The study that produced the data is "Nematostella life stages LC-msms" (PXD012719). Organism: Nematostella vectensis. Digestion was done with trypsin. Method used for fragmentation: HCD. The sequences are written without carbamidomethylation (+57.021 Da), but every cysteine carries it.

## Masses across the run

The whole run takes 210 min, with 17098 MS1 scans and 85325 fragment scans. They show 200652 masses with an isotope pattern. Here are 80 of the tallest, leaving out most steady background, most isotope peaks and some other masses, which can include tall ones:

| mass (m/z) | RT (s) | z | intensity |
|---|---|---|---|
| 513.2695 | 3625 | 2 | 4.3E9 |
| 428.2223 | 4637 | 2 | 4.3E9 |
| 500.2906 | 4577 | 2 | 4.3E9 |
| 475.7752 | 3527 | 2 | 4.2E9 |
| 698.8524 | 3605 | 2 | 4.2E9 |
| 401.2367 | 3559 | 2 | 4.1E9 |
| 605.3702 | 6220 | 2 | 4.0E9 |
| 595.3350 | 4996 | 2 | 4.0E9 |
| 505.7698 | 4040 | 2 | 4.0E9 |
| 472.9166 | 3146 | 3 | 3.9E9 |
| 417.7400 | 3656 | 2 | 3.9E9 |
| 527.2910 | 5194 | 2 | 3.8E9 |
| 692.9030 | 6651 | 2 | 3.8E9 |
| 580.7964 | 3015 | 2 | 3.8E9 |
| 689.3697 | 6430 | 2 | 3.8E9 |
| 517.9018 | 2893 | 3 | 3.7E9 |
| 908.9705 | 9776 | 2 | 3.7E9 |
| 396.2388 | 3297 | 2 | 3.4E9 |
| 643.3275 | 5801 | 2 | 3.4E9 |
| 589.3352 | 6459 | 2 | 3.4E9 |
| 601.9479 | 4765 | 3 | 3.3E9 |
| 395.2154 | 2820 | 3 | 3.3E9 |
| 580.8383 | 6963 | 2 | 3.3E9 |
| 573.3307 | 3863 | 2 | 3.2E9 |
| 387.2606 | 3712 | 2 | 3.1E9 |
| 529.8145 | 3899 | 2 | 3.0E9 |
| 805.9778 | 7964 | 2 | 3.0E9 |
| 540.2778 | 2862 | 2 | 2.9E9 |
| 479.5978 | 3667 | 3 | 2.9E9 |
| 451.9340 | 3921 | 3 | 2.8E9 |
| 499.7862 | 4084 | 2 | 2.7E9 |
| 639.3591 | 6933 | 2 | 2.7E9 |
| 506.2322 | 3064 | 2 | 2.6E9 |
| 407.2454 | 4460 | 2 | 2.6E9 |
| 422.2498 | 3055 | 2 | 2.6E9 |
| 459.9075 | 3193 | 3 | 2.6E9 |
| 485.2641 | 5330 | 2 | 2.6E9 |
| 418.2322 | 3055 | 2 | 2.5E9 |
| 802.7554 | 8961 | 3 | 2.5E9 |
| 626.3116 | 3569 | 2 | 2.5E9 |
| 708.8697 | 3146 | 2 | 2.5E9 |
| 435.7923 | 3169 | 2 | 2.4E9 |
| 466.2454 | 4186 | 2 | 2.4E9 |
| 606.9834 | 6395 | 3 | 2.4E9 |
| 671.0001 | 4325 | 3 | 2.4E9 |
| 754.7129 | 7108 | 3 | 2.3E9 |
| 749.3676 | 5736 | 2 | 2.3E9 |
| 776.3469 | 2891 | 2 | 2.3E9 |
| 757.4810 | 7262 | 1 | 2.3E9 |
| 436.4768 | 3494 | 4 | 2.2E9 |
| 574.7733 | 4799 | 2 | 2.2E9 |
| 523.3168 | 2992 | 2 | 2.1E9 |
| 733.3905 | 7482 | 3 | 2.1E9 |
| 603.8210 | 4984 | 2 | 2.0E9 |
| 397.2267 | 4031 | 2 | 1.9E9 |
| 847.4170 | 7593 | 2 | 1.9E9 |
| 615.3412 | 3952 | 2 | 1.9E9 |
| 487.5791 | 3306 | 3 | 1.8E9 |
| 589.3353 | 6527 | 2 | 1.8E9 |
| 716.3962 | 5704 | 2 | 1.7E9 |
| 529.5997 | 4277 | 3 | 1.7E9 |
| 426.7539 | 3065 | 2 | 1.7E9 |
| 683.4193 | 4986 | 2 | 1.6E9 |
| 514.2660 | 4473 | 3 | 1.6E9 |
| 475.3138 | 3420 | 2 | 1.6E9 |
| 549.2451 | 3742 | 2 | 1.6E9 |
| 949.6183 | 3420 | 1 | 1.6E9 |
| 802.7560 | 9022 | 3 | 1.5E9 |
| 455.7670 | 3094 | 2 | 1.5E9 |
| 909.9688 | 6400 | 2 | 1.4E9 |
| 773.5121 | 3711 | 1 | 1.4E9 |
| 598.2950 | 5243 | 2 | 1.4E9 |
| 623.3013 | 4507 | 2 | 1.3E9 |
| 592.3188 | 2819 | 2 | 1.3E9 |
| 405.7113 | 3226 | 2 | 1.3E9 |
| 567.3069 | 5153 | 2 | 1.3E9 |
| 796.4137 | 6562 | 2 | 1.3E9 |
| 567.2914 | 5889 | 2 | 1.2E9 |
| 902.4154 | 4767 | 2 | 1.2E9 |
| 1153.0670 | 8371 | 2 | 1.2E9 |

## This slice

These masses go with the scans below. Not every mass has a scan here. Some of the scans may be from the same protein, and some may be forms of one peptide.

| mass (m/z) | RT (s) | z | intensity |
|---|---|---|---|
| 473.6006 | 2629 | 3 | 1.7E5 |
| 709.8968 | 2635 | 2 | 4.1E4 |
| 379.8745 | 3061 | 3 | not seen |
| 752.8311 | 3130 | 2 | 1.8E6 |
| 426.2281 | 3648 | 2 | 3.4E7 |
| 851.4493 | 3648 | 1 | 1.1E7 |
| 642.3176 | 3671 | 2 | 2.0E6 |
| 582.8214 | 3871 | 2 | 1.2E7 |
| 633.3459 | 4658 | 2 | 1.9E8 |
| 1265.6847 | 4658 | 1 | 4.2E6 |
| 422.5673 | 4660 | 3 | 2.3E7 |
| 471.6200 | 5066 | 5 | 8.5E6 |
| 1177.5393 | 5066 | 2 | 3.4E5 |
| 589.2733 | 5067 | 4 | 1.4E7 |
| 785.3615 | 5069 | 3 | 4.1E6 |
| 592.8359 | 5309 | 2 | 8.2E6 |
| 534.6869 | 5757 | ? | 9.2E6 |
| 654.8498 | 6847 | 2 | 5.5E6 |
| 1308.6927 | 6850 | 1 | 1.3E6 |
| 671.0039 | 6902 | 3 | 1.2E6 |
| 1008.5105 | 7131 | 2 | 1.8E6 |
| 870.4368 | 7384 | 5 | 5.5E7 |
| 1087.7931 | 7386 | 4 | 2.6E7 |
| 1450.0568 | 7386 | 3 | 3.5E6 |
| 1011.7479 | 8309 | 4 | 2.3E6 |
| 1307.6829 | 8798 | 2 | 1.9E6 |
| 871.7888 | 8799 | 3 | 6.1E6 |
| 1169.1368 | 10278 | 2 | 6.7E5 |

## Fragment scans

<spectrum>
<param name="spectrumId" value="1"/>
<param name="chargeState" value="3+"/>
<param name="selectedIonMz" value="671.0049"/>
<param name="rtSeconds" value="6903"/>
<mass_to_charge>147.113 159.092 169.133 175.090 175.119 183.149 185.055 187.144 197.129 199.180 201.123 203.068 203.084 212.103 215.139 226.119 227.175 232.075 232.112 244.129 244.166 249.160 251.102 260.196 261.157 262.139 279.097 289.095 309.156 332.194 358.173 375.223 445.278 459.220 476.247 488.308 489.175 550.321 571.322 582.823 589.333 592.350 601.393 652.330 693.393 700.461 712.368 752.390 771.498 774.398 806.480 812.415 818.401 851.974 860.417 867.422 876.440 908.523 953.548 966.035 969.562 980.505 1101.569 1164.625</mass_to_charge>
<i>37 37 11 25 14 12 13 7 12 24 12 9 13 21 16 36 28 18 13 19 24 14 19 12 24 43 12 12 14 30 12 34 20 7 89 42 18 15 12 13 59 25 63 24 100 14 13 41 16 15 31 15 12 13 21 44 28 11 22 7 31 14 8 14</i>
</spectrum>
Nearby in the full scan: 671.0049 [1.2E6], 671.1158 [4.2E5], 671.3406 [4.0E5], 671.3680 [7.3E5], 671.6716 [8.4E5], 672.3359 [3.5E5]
What each peak is: y1 +K (147.113), y3 +GQ (332.194), y4 +L (445.278), y5 +F (592.350), y6 +T (693.393), y7 +I (806.480), y8 +F (953.548), y10 +PN (1164.625), y10²⁺ (582.823), b2 +AC (232.075), b4 +QE (489.175), int. NFIT (476.247)
Top hit: ACQELSTGPNFITFLGQK, probability 0.99
Protein: AAA+ ATPase domain-containing protein (NEMVEDRAFT_v1g87696, A7RNA9)

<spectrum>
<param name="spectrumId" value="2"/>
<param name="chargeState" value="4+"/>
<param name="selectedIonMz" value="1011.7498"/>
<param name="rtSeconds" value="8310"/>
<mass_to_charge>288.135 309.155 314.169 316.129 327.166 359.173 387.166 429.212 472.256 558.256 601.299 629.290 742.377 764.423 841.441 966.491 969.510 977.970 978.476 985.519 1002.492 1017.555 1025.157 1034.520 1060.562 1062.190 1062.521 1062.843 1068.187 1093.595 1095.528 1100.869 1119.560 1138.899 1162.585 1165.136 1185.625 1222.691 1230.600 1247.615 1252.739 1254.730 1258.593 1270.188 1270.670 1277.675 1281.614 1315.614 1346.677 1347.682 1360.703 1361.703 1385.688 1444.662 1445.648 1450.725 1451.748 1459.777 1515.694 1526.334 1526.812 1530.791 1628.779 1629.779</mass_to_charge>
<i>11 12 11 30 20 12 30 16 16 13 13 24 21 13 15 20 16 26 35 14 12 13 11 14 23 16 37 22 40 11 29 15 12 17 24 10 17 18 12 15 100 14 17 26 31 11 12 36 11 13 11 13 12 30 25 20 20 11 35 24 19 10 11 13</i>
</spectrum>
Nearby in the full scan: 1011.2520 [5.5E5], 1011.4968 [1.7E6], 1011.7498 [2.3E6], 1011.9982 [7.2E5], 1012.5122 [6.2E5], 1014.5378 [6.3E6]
What each peak is: y6 (764.423), y8 +SD (966.491), y9 +E (1095.528), y10 +Y (1258.593), y11 +G (1315.614), y12 +E (1444.662), y13 +A (1515.694), y14 +L (1628.779), y17²⁺ +PTQ (977.970), y18²⁺ +L (1034.520), y23²⁺ (1281.614), y28³⁺ (1025.157), y30³⁺ +VQ (1100.869), b3 +LEW (429.212), b4 +E (558.256), b5 +A (629.290), b6 +L (742.377), b7 +V (841.441), b8 +Q (969.510), a5 (601.299), int. PTQ-H2O (309.155), int. EAL (314.169), int. PTQ (327.166), int. WEA (387.166), y17²⁺ isotope (978.476), y14 isotope (1629.779)
Top hit: LEWEALVQAAQQIGHGQDLPTQLAEGYESDNDFLKK isolated at M+2, probability 0.65; alternatively LEWEALVQAAQ[Deamidated]QIGHGQDLPTQLAEGYESDNDFLKK isolated at M+1, probability 0.10; alternatively LEWEALVQAAQQ[Deamidated]IGHGQDLPTQLAEGYESDNDFLKK isolated at M+1, probability 0.10
A deamidated peptide is hard to tell from a heavier isotope of the unmodified one.
Protein: Multifunctional methyltransferase subunit TRM112-like protein (NEMVEDRAFT_v1g80846, A7RGF4)

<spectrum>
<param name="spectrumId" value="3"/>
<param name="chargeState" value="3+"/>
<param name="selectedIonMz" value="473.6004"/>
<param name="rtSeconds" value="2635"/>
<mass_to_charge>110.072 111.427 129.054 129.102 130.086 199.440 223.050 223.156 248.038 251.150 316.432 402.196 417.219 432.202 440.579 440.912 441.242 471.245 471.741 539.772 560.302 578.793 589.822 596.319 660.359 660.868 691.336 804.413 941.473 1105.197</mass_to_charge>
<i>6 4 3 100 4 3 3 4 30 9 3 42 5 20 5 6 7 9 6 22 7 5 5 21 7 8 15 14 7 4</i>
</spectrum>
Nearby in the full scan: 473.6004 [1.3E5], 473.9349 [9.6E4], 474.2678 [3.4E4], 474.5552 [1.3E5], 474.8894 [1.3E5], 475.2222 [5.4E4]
What each peak is: y3 +PCR (432.202), y4 +K (560.302), y5 +M (691.336), y6 +I (804.413), y7 +H (941.473), y7²⁺ (471.245), y8²⁺ +H (539.772), y9²⁺ +L (596.319), y10²⁺ +K (660.359), y10³⁺ (440.579), Imm-H (110.072), y10³⁺ isotope (440.912), y10³⁺ 2nd isotope (441.242)
Top hit: VKLHHIMKPCR, probability 0.99
Protein: Ferritin (NEMVEDRAFT_v1g208427, A7S8I5)

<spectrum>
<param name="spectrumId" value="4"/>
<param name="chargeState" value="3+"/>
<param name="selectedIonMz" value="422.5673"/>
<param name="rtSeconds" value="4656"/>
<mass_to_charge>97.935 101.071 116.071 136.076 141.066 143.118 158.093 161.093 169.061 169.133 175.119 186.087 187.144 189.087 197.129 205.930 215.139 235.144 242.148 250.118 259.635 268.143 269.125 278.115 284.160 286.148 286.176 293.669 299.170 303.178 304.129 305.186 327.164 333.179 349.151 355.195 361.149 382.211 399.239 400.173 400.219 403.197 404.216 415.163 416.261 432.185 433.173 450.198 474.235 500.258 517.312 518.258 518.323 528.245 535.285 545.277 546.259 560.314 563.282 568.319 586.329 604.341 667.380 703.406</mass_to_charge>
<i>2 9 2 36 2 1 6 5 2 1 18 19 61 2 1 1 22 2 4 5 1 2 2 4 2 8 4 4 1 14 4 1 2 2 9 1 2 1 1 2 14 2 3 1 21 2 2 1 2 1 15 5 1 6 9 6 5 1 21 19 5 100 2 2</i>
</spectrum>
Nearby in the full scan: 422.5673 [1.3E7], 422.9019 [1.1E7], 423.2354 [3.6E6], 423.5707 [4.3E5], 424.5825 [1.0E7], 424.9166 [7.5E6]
What each peak is: y1 +R (175.119), y2 +Q (303.178), y3 +L (416.261), y4 +T (517.312), y5 +S (604.341), y6 +V (703.406), b2 +TL (215.139), b3 +A (286.176), b4 +N (400.219), b5 +Y (563.282), y1-NH3 (158.093), y2-NH3 (286.148), y3-NH3 (399.239), y5-H2O (586.329), y5-H2O²⁺ (293.669), b2-H2O (197.129), b4-H2O (382.211), b5-H2O (545.277), b5-NH3 (546.259), a2 (187.144), a5 (535.285), int. ST-CO (161.093), int. AN (186.087), int. ST (189.087), int. LQ (242.148), int. NY-CO (250.118), int. NY (278.115), int. LAN (299.170), int. ANY (349.151), Imm-Q (101.071), Imm-Y (136.076)
Top hit: TLANYVSTLQR, probability 0.99
Protein: Ferritin (NEMVEDRAFT_v1g208427, A7S8I5)

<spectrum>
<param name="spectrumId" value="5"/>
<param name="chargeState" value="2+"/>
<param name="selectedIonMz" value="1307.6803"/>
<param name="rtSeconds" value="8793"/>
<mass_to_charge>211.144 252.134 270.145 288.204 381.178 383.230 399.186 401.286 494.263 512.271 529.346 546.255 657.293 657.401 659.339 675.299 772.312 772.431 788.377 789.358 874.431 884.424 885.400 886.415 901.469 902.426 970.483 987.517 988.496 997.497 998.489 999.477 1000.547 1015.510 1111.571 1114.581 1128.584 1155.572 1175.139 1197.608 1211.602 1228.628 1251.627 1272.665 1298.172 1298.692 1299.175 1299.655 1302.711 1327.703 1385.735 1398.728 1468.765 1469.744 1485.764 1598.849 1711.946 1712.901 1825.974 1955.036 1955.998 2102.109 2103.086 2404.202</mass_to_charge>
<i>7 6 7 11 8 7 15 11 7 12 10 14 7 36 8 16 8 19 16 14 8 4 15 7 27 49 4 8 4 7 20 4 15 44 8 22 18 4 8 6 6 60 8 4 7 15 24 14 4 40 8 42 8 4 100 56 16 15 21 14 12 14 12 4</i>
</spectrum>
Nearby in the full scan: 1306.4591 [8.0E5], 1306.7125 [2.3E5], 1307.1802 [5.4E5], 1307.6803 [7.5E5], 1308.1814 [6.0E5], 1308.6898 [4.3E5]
What each peak is: y2 +LR (288.204), y3 +L (401.286), y4 +Q (529.346), y5 +Q (657.401), y6 +D (772.431), y7 +E (901.469), y8 +V (1000.547), y9 +N (1114.581), y10 +N (1228.628), y11 +V (1327.703), y12 +A (1398.728), y13 +S (1485.764), y14 +L (1598.849), y15 +L (1711.946), y16 +N (1825.974), y17 +E (1955.036), y18 +F (2102.109), b2 +IP (211.144), b4 +AT (383.230), b5 +E (512.271), b6 +F (659.339), b7 +E (788.377), b8 +N (902.426), b9 +L (1015.510), b10 +L (1128.584), b13 +SAV (1385.735), b16 +NNV (1712.901), y10-NH3 (1211.602), b5-H2O (494.263), b8-H2O (884.424), b8-NH3 (885.400), b9-H2O (997.497), b9-NH3 (998.489), b10-NH3 (1111.571), b11-H2O (1197.608), a8 (874.431), a9 (987.517), p-H2O²⁺ (1298.172), int. PAT-H2O (252.134), int. PAT (270.145), int. PATE (399.186), int. PATEF (546.255), int. PATEFE (675.299)
Top hit: IPATEFENLLSAVNNVEDQQLLR isolated at M+1, probability 0.99
Protein: AAA+ ATPase domain-containing protein (NEMVEDRAFT_v1g87696, A7RNA9)

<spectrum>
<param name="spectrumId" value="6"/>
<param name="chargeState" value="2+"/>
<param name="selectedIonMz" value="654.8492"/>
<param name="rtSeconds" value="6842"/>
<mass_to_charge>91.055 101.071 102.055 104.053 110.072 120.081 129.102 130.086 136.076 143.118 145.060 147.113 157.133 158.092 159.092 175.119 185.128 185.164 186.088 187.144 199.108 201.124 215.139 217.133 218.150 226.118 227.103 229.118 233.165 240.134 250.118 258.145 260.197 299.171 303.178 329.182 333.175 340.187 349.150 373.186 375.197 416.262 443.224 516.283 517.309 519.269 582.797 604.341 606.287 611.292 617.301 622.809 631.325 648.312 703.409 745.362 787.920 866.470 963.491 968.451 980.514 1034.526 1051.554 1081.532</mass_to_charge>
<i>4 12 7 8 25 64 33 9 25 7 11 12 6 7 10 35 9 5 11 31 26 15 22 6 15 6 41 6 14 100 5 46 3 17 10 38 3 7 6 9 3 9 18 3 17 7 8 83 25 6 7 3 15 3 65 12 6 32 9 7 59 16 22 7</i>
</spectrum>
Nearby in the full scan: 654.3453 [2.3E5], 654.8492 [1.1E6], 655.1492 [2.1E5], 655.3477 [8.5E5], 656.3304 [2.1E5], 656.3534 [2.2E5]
Relative to scan 4, the neutral mass is about 43.00 Da heavier. Shared peaks include scan 4's y1, y2, y3, y4, y5 and y6. Shifted by that mass: scan 4's b2 to 258.145, b3 to 329.182, b4 to 443.224, b5 to 606.287.
What each peak is: y1 +R (175.119), y2 +Q (303.178), y3 +L (416.262), y4 +T (517.309), y5 +S (604.341), y6 +V (703.409), y7 +Y (866.470), y8 +N (980.514), y9 +A (1051.554), b1 +[Carbamyl]-T (145.060), b2 +L (258.145), b3 +A (329.182), b4 +N (443.224), b5 +Y (606.287), y1-NH3 (158.092), y8-NH3 (963.491), y9-NH3 (1034.526), b2-H2O (240.134), int. LA-CO (157.133), int. LA (185.128), int. AN (186.088), int. TL-CO (187.144), int. TL (215.139), int. LAN (299.171), int. ANY (349.150), Imm-Q (101.071), Imm-Y (136.076)
Top hit: [Carbamyl]-TLANYVSTLQR, probability 0.90
Protein: Ferritin (NEMVEDRAFT_v1g208427, A7S8I5)

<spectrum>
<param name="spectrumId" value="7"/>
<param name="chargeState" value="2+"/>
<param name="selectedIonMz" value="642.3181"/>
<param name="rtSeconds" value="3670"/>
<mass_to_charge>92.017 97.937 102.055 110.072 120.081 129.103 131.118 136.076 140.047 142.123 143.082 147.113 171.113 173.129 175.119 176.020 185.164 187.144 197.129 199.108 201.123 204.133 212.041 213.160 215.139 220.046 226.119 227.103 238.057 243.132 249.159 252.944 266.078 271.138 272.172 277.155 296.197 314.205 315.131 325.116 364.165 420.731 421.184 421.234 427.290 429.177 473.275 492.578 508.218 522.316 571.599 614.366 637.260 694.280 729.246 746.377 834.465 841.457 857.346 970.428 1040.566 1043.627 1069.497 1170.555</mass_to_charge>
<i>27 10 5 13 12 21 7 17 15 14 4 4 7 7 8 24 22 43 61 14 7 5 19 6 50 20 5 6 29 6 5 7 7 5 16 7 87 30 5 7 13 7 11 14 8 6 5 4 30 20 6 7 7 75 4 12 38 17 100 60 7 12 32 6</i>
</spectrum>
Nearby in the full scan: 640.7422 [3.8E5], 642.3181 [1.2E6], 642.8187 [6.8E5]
What each peak is: y1 +K (147.113), y2 +G (204.133), y3 +C (364.165), y4 +G (421.184), y5 +S (508.218), y6 +E (637.260), y7 +G (694.280), y8 +Y (857.346), y8²⁺ (429.177), y9 +L (970.428), y10 +V (1069.497), y11 +T (1170.555), b2 +IT (215.139), b3 +V (314.205), b4 +L (427.290), y1-H2O (129.103), b2-H2O (197.129), b3-H2O (296.197), a2 (187.144), int. TV-CO (173.129), int. VL-CO (185.164), int. TV (201.123), int. VL (213.160), int. LY-CO (249.159), int. LY (277.155), Imm-E (102.055), Imm-Y (136.076)
Top hit: ITVLYGESGCGK, probability 0.99
Protein: AAA+ ATPase domain-containing protein (NEMVEDRAFT_v1g87696, A7RNA9)

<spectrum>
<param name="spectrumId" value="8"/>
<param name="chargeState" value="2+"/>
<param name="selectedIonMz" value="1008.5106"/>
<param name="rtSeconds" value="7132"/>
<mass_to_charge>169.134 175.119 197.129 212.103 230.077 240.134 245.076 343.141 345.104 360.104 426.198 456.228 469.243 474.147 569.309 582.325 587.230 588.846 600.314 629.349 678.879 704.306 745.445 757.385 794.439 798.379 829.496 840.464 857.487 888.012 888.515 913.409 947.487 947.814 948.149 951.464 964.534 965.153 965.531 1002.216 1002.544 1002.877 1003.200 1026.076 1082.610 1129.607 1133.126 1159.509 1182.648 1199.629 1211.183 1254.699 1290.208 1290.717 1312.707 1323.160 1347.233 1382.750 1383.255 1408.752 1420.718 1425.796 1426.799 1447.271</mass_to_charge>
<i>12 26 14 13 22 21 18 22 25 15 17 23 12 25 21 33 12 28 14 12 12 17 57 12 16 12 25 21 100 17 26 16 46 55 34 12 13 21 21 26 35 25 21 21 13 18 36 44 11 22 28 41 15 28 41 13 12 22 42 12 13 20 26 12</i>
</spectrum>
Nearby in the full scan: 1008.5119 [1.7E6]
What each peak is: y6 (704.306), y10 (1159.509), b8 (857.487), b11 +PNM (1199.629), b11²⁺ (600.314), b12 +L (1312.707), b13 +L (1425.796), b8-NH3 (840.464), b13-NH3 (1408.752), a8 (829.496), b13 isotope (1426.799)
Top hit: KFPVTNGIPNMLLNDDEV, probability 0.60
Protein: Multifunctional methyltransferase subunit TRM112-like protein (NEMVEDRAFT_v1g80846, A7RGF4), if the peptide is right

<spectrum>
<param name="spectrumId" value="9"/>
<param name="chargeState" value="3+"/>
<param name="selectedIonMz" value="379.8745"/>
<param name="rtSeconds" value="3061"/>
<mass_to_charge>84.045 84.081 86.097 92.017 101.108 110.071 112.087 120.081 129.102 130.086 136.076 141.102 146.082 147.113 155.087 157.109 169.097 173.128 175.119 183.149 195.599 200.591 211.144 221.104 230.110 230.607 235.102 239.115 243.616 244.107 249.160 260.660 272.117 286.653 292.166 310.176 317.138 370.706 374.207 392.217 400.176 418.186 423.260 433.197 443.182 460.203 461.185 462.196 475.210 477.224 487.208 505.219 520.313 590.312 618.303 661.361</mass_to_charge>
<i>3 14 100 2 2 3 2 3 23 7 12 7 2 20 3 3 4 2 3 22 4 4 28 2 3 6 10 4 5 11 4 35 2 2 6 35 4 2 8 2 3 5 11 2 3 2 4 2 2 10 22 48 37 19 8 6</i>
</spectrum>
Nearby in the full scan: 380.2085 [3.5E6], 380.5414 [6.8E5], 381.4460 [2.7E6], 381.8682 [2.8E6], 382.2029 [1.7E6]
What each peak is: y1 +K (147.113), y2 +Y (310.176), y3 +L (423.260), y4 +P (520.313), y4²⁺ (260.660), b2 +RC (317.138), b3 +T (418.186), b4 +S (505.219), b5 +I (618.303), y1-H2O (129.102), y1-NH3 (130.086), y2-H2O (292.166), b3-H2O (400.176), b3-H2O²⁺ (200.591), b4-H2O (487.208), b4-H2O²⁺ (244.107), a4 (477.224), a5 (590.312), int. IP-CO (183.149), int. IP (211.144), int. PLY (374.207), Imm-K-NH3 (84.081), Imm-L/I (86.097), Imm-K (101.108), Imm-R-NH3 (112.087), Imm-Y (136.076)
Top hit: RCTSIPLYK, probability 0.99
Protein: Uncharacterized protein (NEMVEDRAFT_v1g245523, A7SIQ2)

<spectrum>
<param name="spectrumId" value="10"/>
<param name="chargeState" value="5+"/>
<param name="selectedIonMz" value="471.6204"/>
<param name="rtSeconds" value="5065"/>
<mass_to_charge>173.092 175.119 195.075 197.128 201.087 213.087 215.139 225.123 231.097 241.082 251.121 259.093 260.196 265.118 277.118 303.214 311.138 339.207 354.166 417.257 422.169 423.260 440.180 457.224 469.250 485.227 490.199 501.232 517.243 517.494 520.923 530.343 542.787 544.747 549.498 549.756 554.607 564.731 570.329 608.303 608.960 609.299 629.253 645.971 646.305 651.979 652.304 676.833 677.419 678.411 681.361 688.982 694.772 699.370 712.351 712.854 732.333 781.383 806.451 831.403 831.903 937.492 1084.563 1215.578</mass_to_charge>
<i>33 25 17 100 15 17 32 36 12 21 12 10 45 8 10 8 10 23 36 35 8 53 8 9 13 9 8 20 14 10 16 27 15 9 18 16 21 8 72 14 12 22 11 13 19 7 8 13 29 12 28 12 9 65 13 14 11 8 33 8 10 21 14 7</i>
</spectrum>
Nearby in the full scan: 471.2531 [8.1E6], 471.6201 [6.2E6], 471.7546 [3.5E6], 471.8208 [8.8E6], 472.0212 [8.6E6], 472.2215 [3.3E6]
What each peak is: y1 +R (175.119), y2 +K (303.214), y3 +N (417.257), y4 +L (530.343), y5²⁺ +F (339.207), y6 +E (806.451), y7 +M (937.492), y7²⁺ (469.250), y8 +F (1084.563), y8²⁺ (542.787), y9²⁺ +M (608.303), y10²⁺ +H (676.833), y11²⁺ +A (712.351), y12³⁺ +H (520.923), y13²⁺ +T (831.403), y13³⁺ (554.607), y14³⁺ +Y (608.960), y15³⁺ +E (651.979), y14³⁺ isotope (609.299), y11²⁺ isotope (712.854), y13²⁺ isotope (831.903)
Top hit: AAEEEYTHAHMFMEFLNKR, probability 0.99
Protein: Ferritin (NEMVEDRAFT_v1g208427, A7S8I5)

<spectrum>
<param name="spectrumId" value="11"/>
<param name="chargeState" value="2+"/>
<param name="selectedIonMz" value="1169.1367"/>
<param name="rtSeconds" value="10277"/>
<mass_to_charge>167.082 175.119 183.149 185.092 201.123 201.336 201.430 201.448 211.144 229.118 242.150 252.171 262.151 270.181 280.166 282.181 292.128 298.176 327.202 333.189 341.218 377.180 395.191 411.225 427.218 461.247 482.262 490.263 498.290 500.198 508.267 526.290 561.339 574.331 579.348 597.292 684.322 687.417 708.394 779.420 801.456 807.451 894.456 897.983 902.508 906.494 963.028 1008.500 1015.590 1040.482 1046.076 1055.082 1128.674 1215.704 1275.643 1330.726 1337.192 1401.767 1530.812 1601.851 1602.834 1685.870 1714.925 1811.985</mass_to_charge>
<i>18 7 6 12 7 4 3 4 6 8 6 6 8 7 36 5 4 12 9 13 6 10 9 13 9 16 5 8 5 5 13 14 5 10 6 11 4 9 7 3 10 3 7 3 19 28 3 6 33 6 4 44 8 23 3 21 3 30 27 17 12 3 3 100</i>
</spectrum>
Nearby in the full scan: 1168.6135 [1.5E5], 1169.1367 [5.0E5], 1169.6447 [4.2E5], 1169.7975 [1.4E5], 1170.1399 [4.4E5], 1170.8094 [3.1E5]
What each peak is: y1 +R (175.119), y2 +S (262.151), y3 +A (333.189), y4 +Q (461.247), y5 +L (574.331), y6 +L (687.417), y7 +N (801.456), y8 +T (902.508), y9 +L (1015.590), y10 +I (1128.674), y11 +S (1215.704), y12 +D (1330.726), y13 +A (1401.767), y14 +E (1530.812), y15 +A (1601.851), y16 +L (1714.925), y17 +P (1811.985), y17²⁺ (906.494), y20²⁺ +PSL (1055.082), b2 +EV (229.118), b5 +PSL (526.290), y17-NH3²⁺ (897.983), y20-H2O²⁺ (1046.076), b4-H2O (395.191), a2 (201.123), a3 (298.176), a5 (498.290), int. PS-H2O (167.082), int. LP-CO (183.149), int. PS (185.092), int. LP (211.144), int. LQ (242.150), int. PLA (282.181), int. NLL (341.218), int. PLAE (411.225), int. PLAEA (482.262), int. PSLPLA (579.348), int. PLAEAD (597.292)
Top hit: EVPSLPLAEADSILTNLLQASR, probability 0.99
Protein: AAA+ ATPase domain-containing protein (NEMVEDRAFT_v1g87696, A7RNA9)

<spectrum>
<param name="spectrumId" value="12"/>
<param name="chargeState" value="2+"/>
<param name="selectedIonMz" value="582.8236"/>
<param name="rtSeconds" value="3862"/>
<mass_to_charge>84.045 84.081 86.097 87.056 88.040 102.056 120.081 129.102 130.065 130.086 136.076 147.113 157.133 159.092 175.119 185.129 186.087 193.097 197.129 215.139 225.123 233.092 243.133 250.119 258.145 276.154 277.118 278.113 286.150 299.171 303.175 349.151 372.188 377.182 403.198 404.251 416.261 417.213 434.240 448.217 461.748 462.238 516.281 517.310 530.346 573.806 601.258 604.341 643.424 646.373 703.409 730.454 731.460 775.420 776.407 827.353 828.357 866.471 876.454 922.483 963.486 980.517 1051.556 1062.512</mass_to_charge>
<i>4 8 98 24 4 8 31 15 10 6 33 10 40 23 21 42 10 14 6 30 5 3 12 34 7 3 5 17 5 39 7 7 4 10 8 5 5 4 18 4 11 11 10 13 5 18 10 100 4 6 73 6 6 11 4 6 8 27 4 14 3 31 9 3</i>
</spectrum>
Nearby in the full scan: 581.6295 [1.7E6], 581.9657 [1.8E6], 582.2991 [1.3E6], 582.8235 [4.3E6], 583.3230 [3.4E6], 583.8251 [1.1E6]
Relative to scan 4, the neutral mass is about 101.05 Da lighter. Shared peaks include that scan's y1, y2, y3, y4, y5 and y6. Moved by the same mass: that scan's b3 to 185.129 (b2 here), b4 to 299.171 (b3 here), b5 to 462.238 (b4 here).
What each peak is: y1 +R (175.119), y2 +Q (303.175), y3 +L (416.261), y4 +T (517.310), y5 +S (604.341), y6 +V (703.409), y7 +Y (866.471), y8 +N (980.517), y9 +A (1051.556), b2 +LA (185.129), b3 +N (299.171), b4 +Y (462.238), y2-NH3 (286.150), y8-NH3 (963.486), a2 (157.133), a4 (434.240), int. AN (186.087), int. TL-H2O (197.129), int. TL (215.139), int. NY-CO (250.119), int. NY (278.113), int. ANY (349.151), int. NYV (377.182), int. ANYV (448.217), Imm-Q-NH3 (84.045), Imm-L/I (86.097), Imm-N (87.056), Imm-Y (136.076)
Top hit: LANYVSTLQR, probability 0.99
Protein: Ferritin (NEMVEDRAFT_v1g208427, A7S8I5)

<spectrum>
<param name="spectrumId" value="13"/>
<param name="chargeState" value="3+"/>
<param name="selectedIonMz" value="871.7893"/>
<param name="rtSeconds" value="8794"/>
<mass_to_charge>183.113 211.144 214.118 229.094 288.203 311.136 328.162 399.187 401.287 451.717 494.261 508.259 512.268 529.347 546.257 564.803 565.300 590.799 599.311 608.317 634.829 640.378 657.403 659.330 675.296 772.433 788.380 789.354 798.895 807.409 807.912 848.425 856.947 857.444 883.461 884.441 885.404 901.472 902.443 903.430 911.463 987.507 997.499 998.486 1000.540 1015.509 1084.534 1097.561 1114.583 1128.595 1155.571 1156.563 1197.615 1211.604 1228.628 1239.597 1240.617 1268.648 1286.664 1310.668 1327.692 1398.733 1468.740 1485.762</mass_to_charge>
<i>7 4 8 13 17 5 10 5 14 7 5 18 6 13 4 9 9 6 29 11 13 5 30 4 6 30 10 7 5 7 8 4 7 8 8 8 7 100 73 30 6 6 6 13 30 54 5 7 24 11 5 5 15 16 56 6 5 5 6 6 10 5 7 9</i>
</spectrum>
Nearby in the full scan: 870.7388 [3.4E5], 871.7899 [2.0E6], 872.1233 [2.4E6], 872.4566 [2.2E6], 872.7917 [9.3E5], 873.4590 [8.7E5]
What each peak is: y2 +LR (288.203), y3 +L (401.287), y4 +Q (529.347), y5 +Q (657.403), y6 +D (772.433), y7 +E (901.472), y8 +V (1000.540), y9 +N (1114.583), y10 +N (1228.628), y11 +V (1327.692), y12 +A (1398.733), y13 +S (1485.762), b2 +IP (211.144), b5 +ATE (512.268), b7 +FE (788.380), b9 +NL (1015.509), b10 +L (1128.595), b12 +SA (1286.664), y5-NH3 (640.378), y7-H2O (883.461), y7-NH3 (884.441), y9-NH3 (1097.561), y10-NH3 (1211.604), y11-NH3 (1310.668), y13-NH3 (1468.740), b5-H2O (494.261), b8-NH3 (885.404), b9-H2O (997.499), b9-NH3 (998.486), b11-H2O (1197.615), b12-H2O (1268.648), int. VN (214.118), int. NN (229.094), int. VNN (328.162), int. PATE (399.187), int. PATEF (546.257), int. PATEFE (675.296)
Top hit: IPATEFENLLSAVNNVEDQQLLR, probability 0.99
Protein: AAA+ ATPase domain-containing protein (NEMVEDRAFT_v1g87696, A7RNA9)

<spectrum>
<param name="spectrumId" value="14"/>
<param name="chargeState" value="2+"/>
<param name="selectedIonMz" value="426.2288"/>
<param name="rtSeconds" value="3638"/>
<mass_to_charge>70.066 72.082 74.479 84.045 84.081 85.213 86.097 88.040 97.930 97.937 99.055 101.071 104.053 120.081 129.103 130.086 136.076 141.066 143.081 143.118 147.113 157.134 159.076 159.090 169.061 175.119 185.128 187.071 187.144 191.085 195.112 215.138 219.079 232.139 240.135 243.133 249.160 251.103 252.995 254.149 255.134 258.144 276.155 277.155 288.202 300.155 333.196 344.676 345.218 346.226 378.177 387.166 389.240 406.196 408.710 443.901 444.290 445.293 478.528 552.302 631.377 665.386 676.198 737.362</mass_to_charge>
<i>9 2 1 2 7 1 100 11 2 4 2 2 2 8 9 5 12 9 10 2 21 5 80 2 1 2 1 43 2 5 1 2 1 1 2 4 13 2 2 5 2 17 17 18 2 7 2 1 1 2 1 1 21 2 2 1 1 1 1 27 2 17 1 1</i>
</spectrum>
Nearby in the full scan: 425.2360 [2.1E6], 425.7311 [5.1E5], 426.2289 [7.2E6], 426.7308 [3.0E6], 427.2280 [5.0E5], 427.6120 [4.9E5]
What each peak is: y1 +K (147.113), y2 +E (276.155), y3 +L (389.240), y4 +Y (552.302), y5 +L (665.386), y5²⁺ (333.196), b2 +DA (187.071), b3 +L (300.155), y1-H2O (129.103), y1-NH3 (130.086), y2-H2O (258.144), b2-H2O (169.061), a1 (88.040), a2 (159.076), int. AL-CO (157.134), int. AL (185.128), int. LE-CO (215.138), int. LE (243.133), int. LY-CO (249.160), int. LY (277.155), int. YLE (406.196), Imm-E-H2O (84.045), Imm-K-NH3 (84.081), Imm-L/I (86.097), Imm-Y (136.076)
Top hit: DALYLEK, probability 0.99
Protein: Ferritin (NEMVEDRAFT_v1g208427, A7S8I5)

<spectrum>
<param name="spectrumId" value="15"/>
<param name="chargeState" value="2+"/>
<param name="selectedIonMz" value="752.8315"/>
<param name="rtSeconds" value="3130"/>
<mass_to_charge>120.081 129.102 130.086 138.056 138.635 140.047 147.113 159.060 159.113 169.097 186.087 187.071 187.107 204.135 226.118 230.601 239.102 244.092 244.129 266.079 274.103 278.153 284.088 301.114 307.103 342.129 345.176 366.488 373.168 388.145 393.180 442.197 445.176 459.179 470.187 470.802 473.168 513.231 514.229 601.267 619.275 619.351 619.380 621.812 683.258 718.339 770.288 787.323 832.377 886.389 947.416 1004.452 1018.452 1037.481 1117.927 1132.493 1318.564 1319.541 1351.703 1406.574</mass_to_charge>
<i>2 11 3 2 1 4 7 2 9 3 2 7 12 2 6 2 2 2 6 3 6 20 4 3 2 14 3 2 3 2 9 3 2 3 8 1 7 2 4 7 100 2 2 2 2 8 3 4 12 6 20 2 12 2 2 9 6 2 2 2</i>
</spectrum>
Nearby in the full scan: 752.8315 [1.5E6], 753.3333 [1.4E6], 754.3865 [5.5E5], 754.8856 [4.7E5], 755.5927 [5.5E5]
What each peak is: y1 +K (147.113), y2 +M (278.153), y3 +D (393.180), y5 +PE (619.275), y6 +V (718.339), y7 +N (832.377), y8 +D (947.416), y9 +A (1018.452), y10 +N (1132.493), y12 +GE (1318.564), b2 +VS (187.107), b3 +G (244.129), b4 +E (373.168), b8 (787.323), b9 +V (886.389), y1-H2O (129.102), y1-NH3 (130.086), y5-H2O (601.267), b2-H2O (169.097), b3-H2O (226.118), b5-NH3 (470.187), b8-NH3 (770.288), a2 (159.113), a4 (345.176), int. NA (186.087), int. GE (187.071), int. EN (244.092), int. SGE (274.103), int. GEN (301.114), int. PED (342.129), int. SGEN (388.145), int. PEDM (473.168)
Top hit: VSGENADNVPEDMK, probability 0.99
Protein: AAA+ ATPase domain-containing protein (NEMVEDRAFT_v1g87696, A7RNA9)

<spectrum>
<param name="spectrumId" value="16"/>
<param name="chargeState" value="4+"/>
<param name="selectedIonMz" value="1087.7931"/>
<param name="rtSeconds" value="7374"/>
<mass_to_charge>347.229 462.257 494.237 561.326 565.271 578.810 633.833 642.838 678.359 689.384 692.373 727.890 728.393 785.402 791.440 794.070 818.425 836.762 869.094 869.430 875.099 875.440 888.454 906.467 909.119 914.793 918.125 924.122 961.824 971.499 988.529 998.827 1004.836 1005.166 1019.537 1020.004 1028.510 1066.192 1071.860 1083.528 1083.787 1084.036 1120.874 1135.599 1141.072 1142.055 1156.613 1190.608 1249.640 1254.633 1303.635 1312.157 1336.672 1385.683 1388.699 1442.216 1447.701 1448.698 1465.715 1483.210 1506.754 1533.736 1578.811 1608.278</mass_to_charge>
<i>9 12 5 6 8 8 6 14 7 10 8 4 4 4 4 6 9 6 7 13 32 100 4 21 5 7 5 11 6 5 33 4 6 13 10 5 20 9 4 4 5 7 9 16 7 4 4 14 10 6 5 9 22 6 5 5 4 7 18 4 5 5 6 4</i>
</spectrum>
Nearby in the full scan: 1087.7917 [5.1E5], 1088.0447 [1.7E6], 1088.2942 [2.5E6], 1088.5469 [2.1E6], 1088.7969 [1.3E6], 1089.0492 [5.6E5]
What each peak is: y3 +SIK (347.229), y4 +D (462.257), y5 +V (561.326), y6 +Q (689.384), y7 +E (818.425), y8 +G (875.440), y9 +L (988.529), y10 +F (1135.599), y11 +N (1249.640), y12 +S (1336.672), y13 +E (1465.715), y14 +L (1578.811), y25²⁺ (1447.701), y26²⁺ +A (1483.210), b4 (494.237), b5 +A (565.271), b6 +L (678.359), b7 +L (791.440), b8 +D (906.467), b10 +LH (1156.613), b10²⁺ (578.810), b11²⁺ +Q (642.838), b12²⁺ +V (692.373), b13²⁺ +A (727.890), b14²⁺ +D (785.402), b18²⁺ (1028.510), b20²⁺ +PQ (1141.072), b21²⁺ +V (1190.608), b21³⁺ (794.070), b22²⁺ +Q (1254.633), b22³⁺ (836.762), b23²⁺ +D (1312.157), b23³⁺ (875.099), b24²⁺ +F (1385.683), b24³⁺ (924.122), b25²⁺ +L (1442.216), b25³⁺ (961.824), b26²⁺ +E (1506.754), b26³⁺ (1004.836), b28³⁺ +SN (1071.860), b29³⁺ +F (1120.874), y9-NH3 (971.499), y13-NH3 (1448.698), b8-H2O (888.454), b11-H2O²⁺ (633.833), b18-NH3²⁺ (1020.004), b23-NH3²⁺ (1303.635), p-NH3⁴⁺ (1083.528), b13²⁺ isotope (728.393), b26³⁺ isotope (1005.166), p-NH3⁴⁺ isotope (1083.787), p-NH3⁴⁺ 2nd isotope (1084.036)
Top hit: EINHALLDLHQVADTNRDPQVQDFLESNFLGEQVDSIK, probability 0.99
Protein: Ferritin (NEMVEDRAFT_v1g208427, A7S8I5)

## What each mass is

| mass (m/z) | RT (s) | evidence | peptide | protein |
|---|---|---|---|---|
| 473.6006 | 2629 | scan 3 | VKLHHIMKPCR | Ferritin (A7S8I5) |
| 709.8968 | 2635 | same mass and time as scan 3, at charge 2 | VKLHHIMKPCR | Ferritin (A7S8I5) |
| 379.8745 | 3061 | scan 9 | RCTSIPLYK | Uncharacterized protein (A7SIQ2) |
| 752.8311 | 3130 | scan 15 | VSGENADNVPEDMK | AAA+ ATPase domain-containing protein (A7RNA9) |
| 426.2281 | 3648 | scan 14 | DALYLEK | Ferritin (A7S8I5) |
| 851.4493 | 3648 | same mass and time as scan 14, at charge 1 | DALYLEK | Ferritin (A7S8I5) |
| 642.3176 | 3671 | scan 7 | ITVLYGESGCGK | AAA+ ATPase domain-containing protein (A7RNA9) |
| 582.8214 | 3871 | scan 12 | LANYVSTLQR | Ferritin (A7S8I5) |
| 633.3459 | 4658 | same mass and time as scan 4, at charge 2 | TLANYVSTLQR | Ferritin (A7S8I5) |
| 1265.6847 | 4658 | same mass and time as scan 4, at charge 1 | TLANYVSTLQR | Ferritin (A7S8I5) |
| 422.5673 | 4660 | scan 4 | TLANYVSTLQR | Ferritin (A7S8I5) |
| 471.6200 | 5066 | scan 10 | AAEEEYTHAHMFMEFLNKR | Ferritin (A7S8I5) |
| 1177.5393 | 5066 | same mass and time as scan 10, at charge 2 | AAEEEYTHAHMFMEFLNKR | Ferritin (A7S8I5) |
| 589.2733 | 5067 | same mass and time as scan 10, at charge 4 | AAEEEYTHAHMFMEFLNKR | Ferritin (A7S8I5) |
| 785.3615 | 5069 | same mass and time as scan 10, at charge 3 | AAEEEYTHAHMFMEFLNKR | Ferritin (A7S8I5) |
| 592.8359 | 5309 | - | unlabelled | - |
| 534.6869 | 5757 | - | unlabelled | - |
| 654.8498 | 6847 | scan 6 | [Carbamyl]-TLANYVSTLQR | Ferritin (A7S8I5) |
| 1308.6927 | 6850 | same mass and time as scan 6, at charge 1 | [Carbamyl]-TLANYVSTLQR | Ferritin (A7S8I5) |
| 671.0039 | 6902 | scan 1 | ACQELSTGPNFITFLGQK | AAA+ ATPase domain-containing protein (A7RNA9) |
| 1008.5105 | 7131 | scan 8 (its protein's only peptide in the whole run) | KFPVTNGIPNMLLNDDEV (uncertain) | Multifunctional methyltransferase subunit TRM112-like protein (A7RGF4), if the peptide is right (rests on one peptide) |
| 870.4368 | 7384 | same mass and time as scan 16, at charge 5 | EINHALLDLHQVADTNRDPQVQDFLESNFLGEQVDSIK | Ferritin (A7S8I5) |
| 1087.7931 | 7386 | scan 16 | EINHALLDLHQVADTNRDPQVQDFLESNFLGEQVDSIK | Ferritin (A7S8I5) |
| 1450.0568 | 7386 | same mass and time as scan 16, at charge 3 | EINHALLDLHQVADTNRDPQVQDFLESNFLGEQVDSIK | Ferritin (A7S8I5) |
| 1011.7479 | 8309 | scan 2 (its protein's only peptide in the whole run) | LEWEALVQAAQQIGHGQDLPTQLAEGYESDNDFLKK isolated at M+2 (uncertain) | Multifunctional methyltransferase subunit TRM112-like protein (A7RGF4) (rests on one peptide) |
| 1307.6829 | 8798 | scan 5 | IPATEFENLLSAVNNVEDQQLLR isolated at M+1 | AAA+ ATPase domain-containing protein (A7RNA9) |
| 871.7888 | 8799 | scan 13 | IPATEFENLLSAVNNVEDQQLLR | AAA+ ATPase domain-containing protein (A7RNA9) |
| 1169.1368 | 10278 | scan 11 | EVPSLPLAEADSILTNLLQASR | AAA+ ATPase domain-containing protein (A7RNA9) |

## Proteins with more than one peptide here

- Scans 1, 5, 7, 11, 13 and 15: 5 peptides of AAA+ ATPase domain-containing protein (NEMVEDRAFT_v1g87696, A7RNA9). These scans cover residues 69-86, 96-118, 307-318, 368-381 and 459-480 of its 625 residues.
- Scans 3, 4, 6, 10, 12, 14 and 16: 6 peptides of Ferritin (NEMVEDRAFT_v1g208427, A7S8I5). These scans cover residues 131-149, 153-163 and 175-230 of its 248 residues.